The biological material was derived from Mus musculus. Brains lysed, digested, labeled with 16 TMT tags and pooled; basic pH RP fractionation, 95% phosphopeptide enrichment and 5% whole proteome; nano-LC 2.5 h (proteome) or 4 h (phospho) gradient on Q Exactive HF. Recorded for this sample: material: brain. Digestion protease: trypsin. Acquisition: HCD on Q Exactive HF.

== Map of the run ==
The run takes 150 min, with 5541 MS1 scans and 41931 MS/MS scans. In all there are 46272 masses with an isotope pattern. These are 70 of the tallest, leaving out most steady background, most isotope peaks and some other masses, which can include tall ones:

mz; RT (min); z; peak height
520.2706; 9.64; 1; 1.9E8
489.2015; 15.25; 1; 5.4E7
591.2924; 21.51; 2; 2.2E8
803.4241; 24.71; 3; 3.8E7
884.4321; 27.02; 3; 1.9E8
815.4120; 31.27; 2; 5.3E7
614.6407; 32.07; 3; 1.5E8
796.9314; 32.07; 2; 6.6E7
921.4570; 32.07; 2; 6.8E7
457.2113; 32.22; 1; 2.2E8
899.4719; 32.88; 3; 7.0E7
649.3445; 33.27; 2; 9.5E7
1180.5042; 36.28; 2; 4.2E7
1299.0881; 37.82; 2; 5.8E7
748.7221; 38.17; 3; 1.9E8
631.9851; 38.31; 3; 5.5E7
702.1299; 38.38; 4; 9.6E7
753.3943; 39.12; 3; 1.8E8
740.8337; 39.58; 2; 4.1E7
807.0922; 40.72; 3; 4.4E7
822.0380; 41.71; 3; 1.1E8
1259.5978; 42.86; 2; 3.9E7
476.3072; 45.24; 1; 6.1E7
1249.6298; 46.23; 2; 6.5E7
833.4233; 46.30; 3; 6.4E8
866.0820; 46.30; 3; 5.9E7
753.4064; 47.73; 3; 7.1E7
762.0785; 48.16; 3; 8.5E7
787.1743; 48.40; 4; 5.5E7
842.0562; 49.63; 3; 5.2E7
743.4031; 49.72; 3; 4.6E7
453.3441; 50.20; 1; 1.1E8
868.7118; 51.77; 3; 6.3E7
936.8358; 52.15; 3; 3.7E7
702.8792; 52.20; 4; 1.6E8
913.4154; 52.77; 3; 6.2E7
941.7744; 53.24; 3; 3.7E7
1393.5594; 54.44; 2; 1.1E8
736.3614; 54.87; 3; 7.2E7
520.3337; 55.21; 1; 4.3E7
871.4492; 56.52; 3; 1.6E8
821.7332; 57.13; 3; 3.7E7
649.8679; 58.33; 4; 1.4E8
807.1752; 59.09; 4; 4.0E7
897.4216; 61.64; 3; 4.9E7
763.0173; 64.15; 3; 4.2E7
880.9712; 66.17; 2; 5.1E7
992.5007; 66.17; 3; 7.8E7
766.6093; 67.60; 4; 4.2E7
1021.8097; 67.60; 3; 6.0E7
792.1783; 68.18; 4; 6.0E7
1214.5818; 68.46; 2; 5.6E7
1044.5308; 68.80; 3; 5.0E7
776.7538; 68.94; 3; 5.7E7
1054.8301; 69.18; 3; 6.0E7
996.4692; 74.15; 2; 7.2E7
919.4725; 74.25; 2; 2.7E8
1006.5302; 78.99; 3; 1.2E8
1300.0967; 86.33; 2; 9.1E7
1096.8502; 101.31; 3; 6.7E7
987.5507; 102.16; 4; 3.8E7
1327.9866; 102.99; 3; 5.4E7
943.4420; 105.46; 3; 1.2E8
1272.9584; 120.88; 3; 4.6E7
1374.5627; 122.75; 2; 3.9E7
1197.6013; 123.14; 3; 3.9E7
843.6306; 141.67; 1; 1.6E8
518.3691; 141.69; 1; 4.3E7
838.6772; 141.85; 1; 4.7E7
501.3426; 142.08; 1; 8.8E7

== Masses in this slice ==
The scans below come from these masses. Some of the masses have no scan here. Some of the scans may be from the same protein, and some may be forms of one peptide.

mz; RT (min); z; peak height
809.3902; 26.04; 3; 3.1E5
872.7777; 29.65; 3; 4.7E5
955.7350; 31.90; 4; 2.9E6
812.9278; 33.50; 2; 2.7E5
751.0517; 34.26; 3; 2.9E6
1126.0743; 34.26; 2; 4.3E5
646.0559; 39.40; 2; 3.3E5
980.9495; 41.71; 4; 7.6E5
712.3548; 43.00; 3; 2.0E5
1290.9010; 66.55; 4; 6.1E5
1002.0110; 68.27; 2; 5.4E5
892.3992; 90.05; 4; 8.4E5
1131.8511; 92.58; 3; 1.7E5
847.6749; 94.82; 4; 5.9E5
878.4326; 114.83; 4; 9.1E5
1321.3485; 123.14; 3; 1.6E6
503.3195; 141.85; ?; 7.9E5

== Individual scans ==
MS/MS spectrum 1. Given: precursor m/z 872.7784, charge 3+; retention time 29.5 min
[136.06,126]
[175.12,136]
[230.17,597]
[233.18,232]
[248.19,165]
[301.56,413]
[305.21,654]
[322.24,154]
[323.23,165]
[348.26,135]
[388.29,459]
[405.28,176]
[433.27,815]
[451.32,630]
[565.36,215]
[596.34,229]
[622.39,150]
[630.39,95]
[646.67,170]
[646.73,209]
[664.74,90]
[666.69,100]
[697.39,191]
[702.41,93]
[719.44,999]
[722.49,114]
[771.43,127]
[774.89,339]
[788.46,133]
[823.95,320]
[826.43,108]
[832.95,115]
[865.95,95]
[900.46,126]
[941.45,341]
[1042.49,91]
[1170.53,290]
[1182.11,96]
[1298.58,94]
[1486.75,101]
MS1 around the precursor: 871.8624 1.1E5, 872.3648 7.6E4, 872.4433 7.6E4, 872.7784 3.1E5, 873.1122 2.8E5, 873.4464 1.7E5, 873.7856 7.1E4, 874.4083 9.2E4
Annotation: 719.44 -> y(4), 433.27 -> b(1), 305.21 -> intact tag, 451.32 -> y(1), 941.45 -> b(5), 1170.53 -> b(7), 596.34 -> b(2), 565.36 -> y(2), 697.39 -> b(3), 405.28 -> a(1), 622.39 -> y(3), 788.46 -> y(5)-H3PO4, 900.46 -> b(10)-H3PO4(2+), 826.43 -> b(4), 865.95 -> b(9)(2+), 1298.58 -> b(8), 702.41 -> y(4)-NH3
Best hit: (+304.21)-QYTEDNDQK(+304.21)S(+79.97)PGNK(+304.21) (near certain)
Protein: GATOR2 complex protein MIOS (Mios, Q8VE19)

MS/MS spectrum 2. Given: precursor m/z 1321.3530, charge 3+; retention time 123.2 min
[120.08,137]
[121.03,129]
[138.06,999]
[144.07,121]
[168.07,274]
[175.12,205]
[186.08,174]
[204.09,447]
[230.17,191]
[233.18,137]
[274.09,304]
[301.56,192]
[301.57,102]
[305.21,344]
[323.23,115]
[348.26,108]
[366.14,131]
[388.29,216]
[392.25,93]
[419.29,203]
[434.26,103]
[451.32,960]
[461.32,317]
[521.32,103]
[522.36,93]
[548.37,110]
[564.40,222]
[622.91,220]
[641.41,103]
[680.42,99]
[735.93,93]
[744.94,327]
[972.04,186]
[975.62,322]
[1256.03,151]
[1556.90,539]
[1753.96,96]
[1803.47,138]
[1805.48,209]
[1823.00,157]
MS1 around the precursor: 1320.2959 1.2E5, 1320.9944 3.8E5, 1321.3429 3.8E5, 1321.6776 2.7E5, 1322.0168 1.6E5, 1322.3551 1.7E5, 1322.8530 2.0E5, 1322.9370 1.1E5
Annotation: 451.32 -> y(1), 1556.90 -> b(12), 305.21 -> intact tag, 744.94 -> y(10)(2+), 975.62 -> y(6), 461.32 -> b(1), 564.40 -> y(2), 622.91 -> y(8)(2+), 972.04 -> y(14)(2+), 521.32 -> b(7)(2+), 641.41 -> b(3)-H2O, 680.42 -> y(9)(2+), 735.93 -> y(10)-H2O(2+)
Best hit: (+304.21)-RPTPATLVLTSDQS(+79.97)S(+79.97)PEIDEDRIPNSLLK(+304.21) with an M+1 precursor (likely)
Protein: Protein phosphatase 1 regulatory subunit 1A (Ppp1r1a, Q9ERT9), if the peptide is right

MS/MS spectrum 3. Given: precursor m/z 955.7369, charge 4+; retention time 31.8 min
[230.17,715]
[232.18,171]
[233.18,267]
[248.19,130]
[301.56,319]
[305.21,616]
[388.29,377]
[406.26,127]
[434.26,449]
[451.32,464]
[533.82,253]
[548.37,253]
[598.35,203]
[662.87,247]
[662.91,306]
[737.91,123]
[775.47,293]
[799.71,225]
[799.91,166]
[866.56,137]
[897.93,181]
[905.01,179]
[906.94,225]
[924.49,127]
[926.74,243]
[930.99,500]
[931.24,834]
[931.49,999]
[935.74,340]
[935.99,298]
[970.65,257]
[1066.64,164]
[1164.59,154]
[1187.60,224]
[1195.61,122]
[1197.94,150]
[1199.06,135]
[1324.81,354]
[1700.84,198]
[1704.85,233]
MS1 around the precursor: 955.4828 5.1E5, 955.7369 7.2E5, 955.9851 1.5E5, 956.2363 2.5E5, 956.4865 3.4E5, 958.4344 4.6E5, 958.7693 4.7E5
Annotation: 305.21 -> intact tag, 533.82 -> b(4)(2+), 598.35 -> b(5)(2+), 1066.64 -> b(4)
Best hit: [+304.2071]-AK[+304.2071]EEQ[+0.9840]QDDTVYM[+15.9949]GK[+304.2071]VTFSC[+58.0055]AAGLGQR (long shot)
Protein: Dynactin subunit 1 (Dctn1, O08788), if the peptide is right

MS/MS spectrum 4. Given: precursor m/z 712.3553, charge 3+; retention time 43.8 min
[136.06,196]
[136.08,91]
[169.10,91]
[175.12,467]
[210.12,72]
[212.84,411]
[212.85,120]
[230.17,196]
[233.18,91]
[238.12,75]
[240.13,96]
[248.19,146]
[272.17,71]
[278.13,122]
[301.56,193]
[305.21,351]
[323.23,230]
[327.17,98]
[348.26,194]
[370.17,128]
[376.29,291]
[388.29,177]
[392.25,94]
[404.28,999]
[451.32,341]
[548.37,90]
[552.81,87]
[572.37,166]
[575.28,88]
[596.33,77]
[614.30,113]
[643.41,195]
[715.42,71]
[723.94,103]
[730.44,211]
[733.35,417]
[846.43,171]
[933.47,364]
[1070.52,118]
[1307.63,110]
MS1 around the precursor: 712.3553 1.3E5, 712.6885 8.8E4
Annotation: 404.28 -> b(1), 175.12 -> y(1), 733.35 -> y(7), 933.47 -> y(9), 305.21 -> intact tag, 376.29 -> a(1), 730.44 -> b(5), 643.41 -> b(4), 846.43 -> y(8), 572.37 -> b(3), 370.17 -> y(3)-NH3, 1070.52 -> y(10), 1307.63 -> y(13)-H3PO4, 327.17 -> internal PAAS, 240.13 -> internal PAA, 169.10 -> internal PA, 575.28 -> y(5), 552.81 -> b(9)-H3PO4(2+), 596.33 -> b(10)-H3PO4(2+)
Best hit: (+304.21)-VPAASPS(+79.97)AHSISASTPDR (very likely)
Protein: Serine/threonine-protein kinase MARK1 (Mark1, Q8VHJ5)

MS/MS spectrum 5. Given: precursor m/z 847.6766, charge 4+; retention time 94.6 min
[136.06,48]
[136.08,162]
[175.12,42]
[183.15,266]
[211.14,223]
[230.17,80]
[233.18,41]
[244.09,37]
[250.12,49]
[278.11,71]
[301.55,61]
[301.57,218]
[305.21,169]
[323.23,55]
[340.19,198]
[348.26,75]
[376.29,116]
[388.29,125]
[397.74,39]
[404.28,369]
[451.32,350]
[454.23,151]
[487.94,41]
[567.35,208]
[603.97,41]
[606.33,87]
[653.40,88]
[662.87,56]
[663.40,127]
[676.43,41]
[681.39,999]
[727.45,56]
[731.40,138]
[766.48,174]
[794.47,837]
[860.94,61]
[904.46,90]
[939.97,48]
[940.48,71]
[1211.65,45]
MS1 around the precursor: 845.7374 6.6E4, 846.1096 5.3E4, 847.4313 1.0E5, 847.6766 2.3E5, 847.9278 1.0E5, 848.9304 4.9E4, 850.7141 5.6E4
Annotation: 681.39 -> b(3), 794.47 -> b(4), 404.28 -> b(1), 451.32 -> y(1), 183.15 -> internal IP-CO, 211.14 -> internal IP, 567.35 -> b(2), 340.19 -> internal PLE, 766.48 -> a(4), 305.21 -> intact tag, 136.08 -> imm Y, 454.23 -> internal PLEN, 731.40 -> y(10)-H3PO4(2+), 663.40 -> y(3), 376.29 -> a(1), 904.46 -> y(14)-H3PO4(2+), 653.40 -> a(3), 606.33 -> y(8)-H3PO4(2+), 940.48 -> y(15)-H3PO4(2+) iso1, 278.11 -> internal YN, 860.94 -> y(13)-H3PO4(2+), 662.87 -> y(9)-H3PO4(2+), 250.12 -> internal YN-CO, 939.97 -> y(15)-H3PO4(2+), 1211.65 -> y(8)-H3PO4, 244.09 -> internal EN
Best hit: (+304.21)-VYNIPLENYASGSDHLGS(+79.97)HERPDK(+304.21) with an M+1 precursor (very likely)
Protein: Leucine-rich repeat-containing protein 7 (Lrrc7, Q80TE7)

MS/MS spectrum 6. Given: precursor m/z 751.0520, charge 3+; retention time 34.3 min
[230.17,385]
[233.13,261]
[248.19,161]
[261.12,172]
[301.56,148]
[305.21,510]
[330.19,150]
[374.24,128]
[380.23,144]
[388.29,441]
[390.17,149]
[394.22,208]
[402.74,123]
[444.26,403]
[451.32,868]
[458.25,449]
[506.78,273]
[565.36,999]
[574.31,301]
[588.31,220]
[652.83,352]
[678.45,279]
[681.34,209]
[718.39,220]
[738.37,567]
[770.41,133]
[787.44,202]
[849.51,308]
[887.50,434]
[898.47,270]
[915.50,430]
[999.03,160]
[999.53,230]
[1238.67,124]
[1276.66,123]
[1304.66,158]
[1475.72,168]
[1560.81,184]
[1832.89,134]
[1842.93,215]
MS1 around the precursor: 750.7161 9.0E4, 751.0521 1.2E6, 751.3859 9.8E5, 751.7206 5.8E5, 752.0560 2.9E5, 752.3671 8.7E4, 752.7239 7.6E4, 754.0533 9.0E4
Annotation: 565.36 -> y(2), 451.32 -> y(1), 738.37 -> b(10)-H3PO4(2+), 305.21 -> intact tag, 458.25 -> b(5)-H3PO4(2+), 915.50 -> b(5)-H3PO4, 652.83 -> b(8)-H3PO4(2+), 849.51 -> y(5), 678.45 -> y(3), 506.78 -> b(6)-H3PO4(2+), 233.13 -> internal PY-CO, 588.31 -> b(7)-H3PO4(2+), 718.39 -> precursor-H3PO4(3+), 681.34 -> b(9)-H3PO4(2+), 394.22 -> b(4)-H3PO4(2+), 787.44 -> b(4)-H3PO4, 261.12 -> internal PY, 1475.72 -> b(10)-H3PO4, 1304.66 -> b(8)-H3PO4, 330.19 -> b(3)-H3PO4(2+), 390.17 -> internal PYE, 1238.67 -> y(8)
Best hit: (+304.21)-S(+79.97)REQQPYEGNINK(+304.21) (near certain)
Protein: Leucine-rich repeat-containing protein 7 (Lrrc7, Q80TE7)

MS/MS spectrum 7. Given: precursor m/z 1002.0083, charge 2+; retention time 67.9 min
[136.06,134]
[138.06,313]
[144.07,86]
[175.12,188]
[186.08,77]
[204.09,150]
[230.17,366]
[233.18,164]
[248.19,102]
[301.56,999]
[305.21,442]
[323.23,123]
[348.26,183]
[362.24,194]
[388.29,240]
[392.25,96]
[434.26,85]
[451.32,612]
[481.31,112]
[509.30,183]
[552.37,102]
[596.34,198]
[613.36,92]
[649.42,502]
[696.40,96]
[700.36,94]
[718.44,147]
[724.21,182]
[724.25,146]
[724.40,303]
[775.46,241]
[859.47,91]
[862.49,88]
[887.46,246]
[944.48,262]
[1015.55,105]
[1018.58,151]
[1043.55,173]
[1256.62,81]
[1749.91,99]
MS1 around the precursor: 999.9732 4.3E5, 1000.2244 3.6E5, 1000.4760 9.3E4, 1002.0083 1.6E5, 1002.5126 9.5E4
Annotation: 451.32 -> y(1), 649.42 -> y(3), 305.21 -> intact tag, 724.40 -> b(4), 944.48 -> b(6), 887.46 -> b(5), 775.46 -> y(5)-H3PO4, 596.34 -> b(3), 362.24 -> b(1), 509.30 -> b(2), 1043.55 -> b(7), 1018.58 -> y(8)-H3PO4, 718.44 -> y(4)-H3PO4, 481.31 -> a(2), 1015.55 -> a(7), 552.37 -> y(2), 696.40 -> a(4), 859.47 -> a(5), 862.49 -> y(6)-H3PO4, 1256.62 -> b(10)-H3PO4
Best hit: (+304.21)-GFSQYGVSGS(+79.97)PTK(+304.21) (near certain)
Protein: GATOR2 complex protein MIOS (Mios, Q8VE19)

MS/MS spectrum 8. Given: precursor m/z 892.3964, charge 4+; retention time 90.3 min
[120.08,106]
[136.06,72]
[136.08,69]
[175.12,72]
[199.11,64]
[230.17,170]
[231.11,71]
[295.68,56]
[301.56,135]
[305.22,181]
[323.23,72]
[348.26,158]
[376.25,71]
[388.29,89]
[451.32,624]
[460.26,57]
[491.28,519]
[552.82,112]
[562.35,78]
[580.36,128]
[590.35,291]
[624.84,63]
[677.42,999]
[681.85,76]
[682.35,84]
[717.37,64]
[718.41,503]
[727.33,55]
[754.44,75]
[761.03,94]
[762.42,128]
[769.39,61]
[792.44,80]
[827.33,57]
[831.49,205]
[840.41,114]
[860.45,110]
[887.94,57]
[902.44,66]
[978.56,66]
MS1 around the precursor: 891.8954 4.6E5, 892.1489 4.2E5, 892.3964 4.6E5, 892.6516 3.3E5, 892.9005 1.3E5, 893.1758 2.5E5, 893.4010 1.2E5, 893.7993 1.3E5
Annotation: 677.42 -> y(3), 451.32 -> y(1), 491.28 -> b(2), 718.41 -> b(4), 590.35 -> b(3), 831.49 -> b(5), 305.22 -> intact tag, 348.26 -> a(1), 580.36 -> y(2), 120.08 -> imm F, 792.44 -> y(4), 562.35 -> a(3), 376.25 -> b(1), 136.08 -> imm Y, 978.56 -> b(6)
Best hit: (+304.21)-ADVQLFM(+15.99)ADDAYSHHS(+79.97)GVDY(+79.97)ADPEK(+304.21) with an M+1 precursor (long shot); alternatively (+304.21)-ADVQLFM(+15.99)ADDAYS(+79.97)HHSGVDY(+79.97)ADPEK(+304.21) with an M+1 precursor (long shot); alternatively (+304.21)-ADVQLFM(+15.99)ADDAYS(+79.97)HHS(+79.97)GVDYADPEK(+304.21) with an M+1 precursor (long shot); alternatively (+304.21)-ADVQLFM(+15.99)ADDAY(+79.97)SHHS(+79.97)GVDYADPEK(+304.21) with an M+1 precursor (long shot)
Positional isomers that this scan does not fully resolve.
Protein: Caveolin-2 (Cav2, Q9WVC3), if the peptide is right

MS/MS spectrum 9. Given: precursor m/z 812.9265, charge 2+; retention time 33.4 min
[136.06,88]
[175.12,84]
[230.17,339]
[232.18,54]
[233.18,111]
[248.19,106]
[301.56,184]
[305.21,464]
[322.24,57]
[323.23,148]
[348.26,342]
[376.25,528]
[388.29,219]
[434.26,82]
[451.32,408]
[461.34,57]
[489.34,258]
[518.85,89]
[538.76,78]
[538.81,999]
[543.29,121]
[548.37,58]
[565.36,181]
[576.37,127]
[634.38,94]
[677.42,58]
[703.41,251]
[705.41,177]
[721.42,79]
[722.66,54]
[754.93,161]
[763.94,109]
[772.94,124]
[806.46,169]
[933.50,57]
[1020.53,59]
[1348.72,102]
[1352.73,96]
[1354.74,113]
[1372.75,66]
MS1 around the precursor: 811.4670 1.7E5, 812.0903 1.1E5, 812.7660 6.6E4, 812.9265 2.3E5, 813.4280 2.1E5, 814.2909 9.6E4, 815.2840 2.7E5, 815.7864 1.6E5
Annotation: 376.25 -> b(1), 305.21 -> intact tag, 451.32 -> y(1), 348.26 -> a(1), 489.34 -> b(2), 565.36 -> y(2), 705.41 -> b(4), 806.46 -> b(5), 576.37 -> b(3), 763.94 -> precursor-H3PO4(2+), 634.38 -> y(3)-H3PO4, 721.42 -> y(4)-H3PO4, 548.37 -> a(3), 677.42 -> a(4), 461.34 -> a(2)
Best hit: (+304.21)-ALSETSS(+79.97)NK(+304.21) (very likely); alternatively (+304.21)-ALSETS(+79.97)SNK(+304.21) (long shot)
Positional isomers that this scan does not fully resolve.
Protein: Potassium voltage-gated channel subfamily B member 2 (Kcnb2, A6H8H5)

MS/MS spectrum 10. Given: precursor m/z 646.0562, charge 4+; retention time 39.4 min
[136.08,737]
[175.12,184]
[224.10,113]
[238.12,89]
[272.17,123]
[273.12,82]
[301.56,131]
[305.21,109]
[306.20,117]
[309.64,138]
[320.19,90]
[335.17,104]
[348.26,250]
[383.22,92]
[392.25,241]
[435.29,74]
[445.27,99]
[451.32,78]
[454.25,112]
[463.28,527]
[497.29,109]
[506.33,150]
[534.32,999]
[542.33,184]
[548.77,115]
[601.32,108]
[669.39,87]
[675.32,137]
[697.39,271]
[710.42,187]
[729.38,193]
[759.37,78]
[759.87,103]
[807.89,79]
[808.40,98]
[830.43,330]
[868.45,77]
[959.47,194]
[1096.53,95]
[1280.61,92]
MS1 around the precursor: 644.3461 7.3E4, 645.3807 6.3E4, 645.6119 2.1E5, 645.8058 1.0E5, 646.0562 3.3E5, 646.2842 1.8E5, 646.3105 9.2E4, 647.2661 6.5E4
Annotation: 534.32 -> b(3), 136.08 -> imm Y, 463.28 -> b(2), 830.43 -> y(8), 697.39 -> b(4), 392.25 -> b(1), 959.47 -> y(9), 729.38 -> y(7), 175.12 -> y(1), 506.33 -> a(3), 675.32 -> y(13)-H3PO4(2+), 548.77 -> y(10)(2+), 454.25 -> y(4), 305.21 -> intact tag, 601.32 -> y(5), 759.87 -> y(15)-H3PO4(2+) iso1, 445.27 -> b(2)-H2O, 808.40 -> y(16)-H3PO4(2+) iso1, 1096.53 -> y(10), 1280.61 -> y(12), 383.22 -> y(3), 669.39 -> a(4), 807.89 -> y(16)-H3PO4(2+), 759.37 -> y(15)-H3PO4(2+), 868.45 -> b(6), 435.29 -> a(2)
Best hit: (+304.21)-SAAYNGPPAS(+79.97)PSHETGAFAHAR with an M+1 precursor (near certain)
Protein: Serine/threonine-protein kinase MARK1 (Mark1, Q8VHJ5)

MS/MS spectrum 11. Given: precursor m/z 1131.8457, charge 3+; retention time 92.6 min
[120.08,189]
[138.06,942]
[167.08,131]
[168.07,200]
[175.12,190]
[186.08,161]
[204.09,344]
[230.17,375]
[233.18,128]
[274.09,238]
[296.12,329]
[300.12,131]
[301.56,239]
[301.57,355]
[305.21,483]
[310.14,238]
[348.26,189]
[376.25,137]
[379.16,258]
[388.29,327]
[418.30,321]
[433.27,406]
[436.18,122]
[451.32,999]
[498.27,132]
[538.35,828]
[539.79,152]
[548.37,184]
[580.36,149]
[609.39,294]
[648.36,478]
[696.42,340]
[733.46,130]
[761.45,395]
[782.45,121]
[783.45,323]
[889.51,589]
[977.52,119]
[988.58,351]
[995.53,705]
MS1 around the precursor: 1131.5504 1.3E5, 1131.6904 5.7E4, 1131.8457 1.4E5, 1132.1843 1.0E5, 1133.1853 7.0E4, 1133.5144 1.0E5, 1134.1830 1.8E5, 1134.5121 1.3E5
Annotation: 451.32 -> y(1), 538.35 -> y(2), 995.53 -> y(7), 889.51 -> b(5), 305.21 -> intact tag, 648.36 -> b(3), 433.27 -> b(1), 761.45 -> b(4), 988.58 -> b(6), 696.42 -> y(4), 783.45 -> y(5), 609.39 -> y(3), 120.08 -> imm F, 539.79 -> y(8)-H3PO4(2+), 498.27 -> y(7)(2+), 300.12 -> internal PDS, 733.46 -> a(4), 977.52 -> y(7)-H2O
Best hit: (+304.21)-QSQIQVFEDGADTTS(+79.97)PET(+79.97)PDSSASK(+304.21) (likely); alternatively (+304.21)-QSQIQVFEDGADT(+79.97)TSPET(+79.97)PDSSASK(+304.21) (long shot); alternatively (+304.21)-QSQIQVFEDGADTT(+79.97)SPET(+79.97)PDSSASK(+304.21) (long shot)
Positional isomers that this scan does not fully resolve.
Protein: Dynactin subunit 1 (Dctn1, O08788)

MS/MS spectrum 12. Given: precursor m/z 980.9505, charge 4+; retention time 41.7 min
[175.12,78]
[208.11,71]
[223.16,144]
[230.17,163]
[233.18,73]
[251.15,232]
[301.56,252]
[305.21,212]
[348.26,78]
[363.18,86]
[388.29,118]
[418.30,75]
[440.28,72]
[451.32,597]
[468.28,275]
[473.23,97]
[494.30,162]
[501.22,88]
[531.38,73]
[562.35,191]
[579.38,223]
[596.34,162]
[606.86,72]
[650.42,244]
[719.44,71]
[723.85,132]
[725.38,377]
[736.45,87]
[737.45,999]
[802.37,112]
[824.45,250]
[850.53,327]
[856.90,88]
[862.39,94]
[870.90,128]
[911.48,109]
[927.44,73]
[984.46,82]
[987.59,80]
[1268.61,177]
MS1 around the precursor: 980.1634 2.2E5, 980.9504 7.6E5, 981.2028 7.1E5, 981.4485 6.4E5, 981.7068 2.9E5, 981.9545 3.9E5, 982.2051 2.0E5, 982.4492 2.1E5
Annotation: 737.45 -> y(4), 451.32 -> y(1), 725.38 -> b(3), 850.53 -> y(5), 468.28 -> b(1), 824.45 -> b(4), 650.42 -> y(3), 251.15 -> internal HL, 579.38 -> y(2), 305.21 -> intact tag, 562.35 -> y(2)-NH3, 1268.61 -> b(8), 494.30 -> y(6)(2+), 596.34 -> b(2), 223.16 -> internal HL-CO, 870.90 -> b(12)-H3PO4(2+), 802.37 -> b(11)-H3PO4(2+), 911.48 -> b(5), 363.18 -> internal PQH, 984.46 -> b(14)-H3PO4(2+), 987.59 -> y(6), 927.44 -> b(13)-H3PO4(2+), 440.28 -> a(1), 606.86 -> y(8)(2+), 719.44 -> y(4)-H2O
Best hit: (+304.21)-YQEVSQNDS(+79.97)HEHLNNTSSSS(+79.97)PQHLSAQK(+304.21) (toss-up); alternatively (+304.21)-YQEVSQNDS(+79.97)HEHLNNTS(+79.97)SSSPQHLSAQK(+304.21) (long shot); alternatively (+304.21)-YQEVSQNDS(+79.97)HEHLNNTSS(+79.97)SSPQHLSAQK(+304.21) (long shot); alternatively (+304.21)-YQEVSQNDS(+79.97)HEHLNNTSSS(+79.97)SPQHLSAQK(+304.21) (long shot)
Positional isomers that this scan does not fully resolve.
Protein: Potassium voltage-gated channel subfamily B member 2 (Kcnb2, A6H8H5)

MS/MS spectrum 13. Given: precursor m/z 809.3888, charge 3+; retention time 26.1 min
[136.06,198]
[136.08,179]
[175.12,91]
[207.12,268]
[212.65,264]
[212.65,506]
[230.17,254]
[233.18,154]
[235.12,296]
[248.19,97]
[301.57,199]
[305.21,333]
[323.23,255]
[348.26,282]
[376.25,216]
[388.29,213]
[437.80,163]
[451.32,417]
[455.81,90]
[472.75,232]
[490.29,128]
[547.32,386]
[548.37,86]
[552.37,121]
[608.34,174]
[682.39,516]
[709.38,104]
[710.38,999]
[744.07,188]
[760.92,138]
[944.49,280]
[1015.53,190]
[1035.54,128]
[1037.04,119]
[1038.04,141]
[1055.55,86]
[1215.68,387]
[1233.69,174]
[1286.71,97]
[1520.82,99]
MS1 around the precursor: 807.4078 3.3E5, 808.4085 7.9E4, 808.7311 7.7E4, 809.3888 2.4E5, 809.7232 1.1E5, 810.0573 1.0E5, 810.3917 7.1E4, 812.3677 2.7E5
Annotation: 710.38 -> b(4), 682.39 -> a(4), 451.32 -> y(1), 547.32 -> b(3), 305.21 -> intact tag, 348.26 -> a(1), 944.49 -> b(6), 472.75 -> b(6)(2+), 376.25 -> b(1), 1015.53 -> b(7), 136.08 -> imm Y, 490.29 -> b(2), 552.37 -> y(2)
Best hit: (+304.21)-ANGYPHAPGGS(+79.97)TRGS(+79.97)TK(+304.21) (toss-up); alternatively (+304.21)-ANGYPHAPGGS(+79.97)T(+79.97)RGSTK(+304.21) (long shot); alternatively (+304.21)-ANGYPHAPGGST(+79.97)RGS(+79.97)TK(+304.21) (long shot)
Positional isomers that this scan does not fully resolve.
Protein: Adenylate cyclase type 5 (Adcy5, P84309)

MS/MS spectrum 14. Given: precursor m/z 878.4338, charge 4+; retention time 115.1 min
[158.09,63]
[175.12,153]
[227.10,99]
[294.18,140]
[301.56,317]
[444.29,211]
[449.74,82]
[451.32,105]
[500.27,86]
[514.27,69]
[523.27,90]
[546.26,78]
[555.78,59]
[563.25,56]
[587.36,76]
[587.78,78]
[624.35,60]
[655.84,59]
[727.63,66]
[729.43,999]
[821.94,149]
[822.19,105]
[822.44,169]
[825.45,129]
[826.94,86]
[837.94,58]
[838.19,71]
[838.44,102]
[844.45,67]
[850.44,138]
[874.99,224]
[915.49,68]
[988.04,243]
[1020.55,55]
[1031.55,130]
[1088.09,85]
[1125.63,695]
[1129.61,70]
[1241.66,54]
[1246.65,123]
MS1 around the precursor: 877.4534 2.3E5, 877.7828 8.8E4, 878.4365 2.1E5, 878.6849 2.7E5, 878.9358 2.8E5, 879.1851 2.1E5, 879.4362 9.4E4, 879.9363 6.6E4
Annotation: 729.43 -> y(7), 1125.63 -> y(11), 988.04 -> y(19)(2+), 874.99 -> y(17)(2+), 444.29 -> y(4), 175.12 -> y(1), 294.18 -> b(3)-H3PO4(2+), 1031.55 -> y(20)(2+), 825.45 -> y(16)(2+), 227.10 -> internal PE, 1088.09 -> y(21)(2+), 546.26 -> b(7)-H3PO4(2+), 587.36 -> b(3)-H3PO4, 915.49 -> y(9), 844.45 -> y(8), 158.09 -> y(1)-NH3
Best hit: (+304.21)-RGS(+79.97)M(+15.99)NNEM(+15.99)LSPEVGPVRDPLADGVEVLGR (very likely)
Protein: Membrane-associated phosphatidylinositol transfer protein 1 (Pitpnm1, O35954)

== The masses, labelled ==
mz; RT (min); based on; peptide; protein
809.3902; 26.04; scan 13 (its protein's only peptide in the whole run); (+304.21)-ANGYPHAPGGS(+79.97)TRGS(+79.97)TK(+304.21) (site uncertain); Adcy5 (rests on one peptide)
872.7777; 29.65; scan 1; (+304.21)-QYTEDNDQK(+304.21)S(+79.97)PGNK(+304.21); Mios
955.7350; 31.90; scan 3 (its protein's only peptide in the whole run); [+304.2071]-AK[+304.2071]EEQ[+0.9840]QDDTVYM[+15.9949]GK[+304.2071]VTFSC[+58.0055]AAGLGQR (only a guess); Dctn1, if the peptide is right (rests on one peptide)
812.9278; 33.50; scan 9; (+304.21)-ALSETSS(+79.97)NK(+304.21) (site uncertain); Kcnb2
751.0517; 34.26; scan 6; (+304.21)-S(+79.97)REQQPYEGNINK(+304.21); Lrrc7
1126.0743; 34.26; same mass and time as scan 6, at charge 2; (+304.21)-S(+79.97)REQQPYEGNINK(+304.21); Lrrc7
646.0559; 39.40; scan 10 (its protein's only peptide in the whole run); (+304.21)-SAAYNGPPAS(+79.97)PSHETGAFAHAR with an M+1 precursor; Mark1 (rests on one peptide)
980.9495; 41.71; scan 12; (+304.21)-YQEVSQNDS(+79.97)HEHLNNTSSSS(+79.97)PQHLSAQK(+304.21) (site uncertain); Kcnb2
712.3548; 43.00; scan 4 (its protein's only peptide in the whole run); (+304.21)-VPAASPS(+79.97)AHSISASTPDR; Mark1 (rests on one peptide)
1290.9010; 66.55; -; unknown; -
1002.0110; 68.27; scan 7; (+304.21)-GFSQYGVSGS(+79.97)PTK(+304.21); Mios
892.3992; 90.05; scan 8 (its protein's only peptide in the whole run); (+304.21)-ADVQLFM(+15.99)ADDAYSHHS(+79.97)GVDY(+79.97)ADPEK(+304.21) with an M+1 precursor (only a guess); Cav2, if the peptide is right (rests on one peptide)
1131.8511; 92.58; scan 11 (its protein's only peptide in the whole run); (+304.21)-QSQIQVFEDGADTTS(+79.97)PET(+79.97)PDSSASK(+304.21) (site uncertain); Dctn1 (rests on one peptide)
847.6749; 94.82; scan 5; (+304.21)-VYNIPLENYASGSDHLGS(+79.97)HERPDK(+304.21) with an M+1 precursor; Lrrc7
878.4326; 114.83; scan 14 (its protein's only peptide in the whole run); (+304.21)-RGS(+79.97)M(+15.99)NNEM(+15.99)LSPEVGPVRDPLADGVEVLGR; Pitpnm1 (rests on one peptide)
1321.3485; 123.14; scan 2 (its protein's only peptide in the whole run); (+304.21)-RPTPATLVLTSDQS(+79.97)S(+79.97)PEIDEDRIPNSLLK(+304.21) with an M+1 precursor (uncertain); Ppp1r1a, if the peptide is right (rests on one peptide)
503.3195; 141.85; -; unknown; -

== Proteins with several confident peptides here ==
- Scans 1 and 7: 2 peptides of GATOR2 complex protein MIOS (Mios, Q8VE19). These scans cover residues 435-448 and 757-769 of its 875 residues.
- Scans 4 and 10: 2 peptides of Serine/threonine-protein kinase MARK1 (Mark1, Q8VHJ5). These scans cover residues 584-601 and 624-645 of its 795 residues.
- Scans 5 and 6: 2 peptides of Leucine-rich repeat-containing protein 7 (Lrrc7, Q80TE7). These scans cover residues 960-983 and 1343-1355 of its 1490 residues.
- Scans 9 and 12: 2 peptides of Potassium voltage-gated channel subfamily B member 2 (Kcnb2, A6H8H5). These scans cover residues 498-506 and 512-539 of its 907 residues.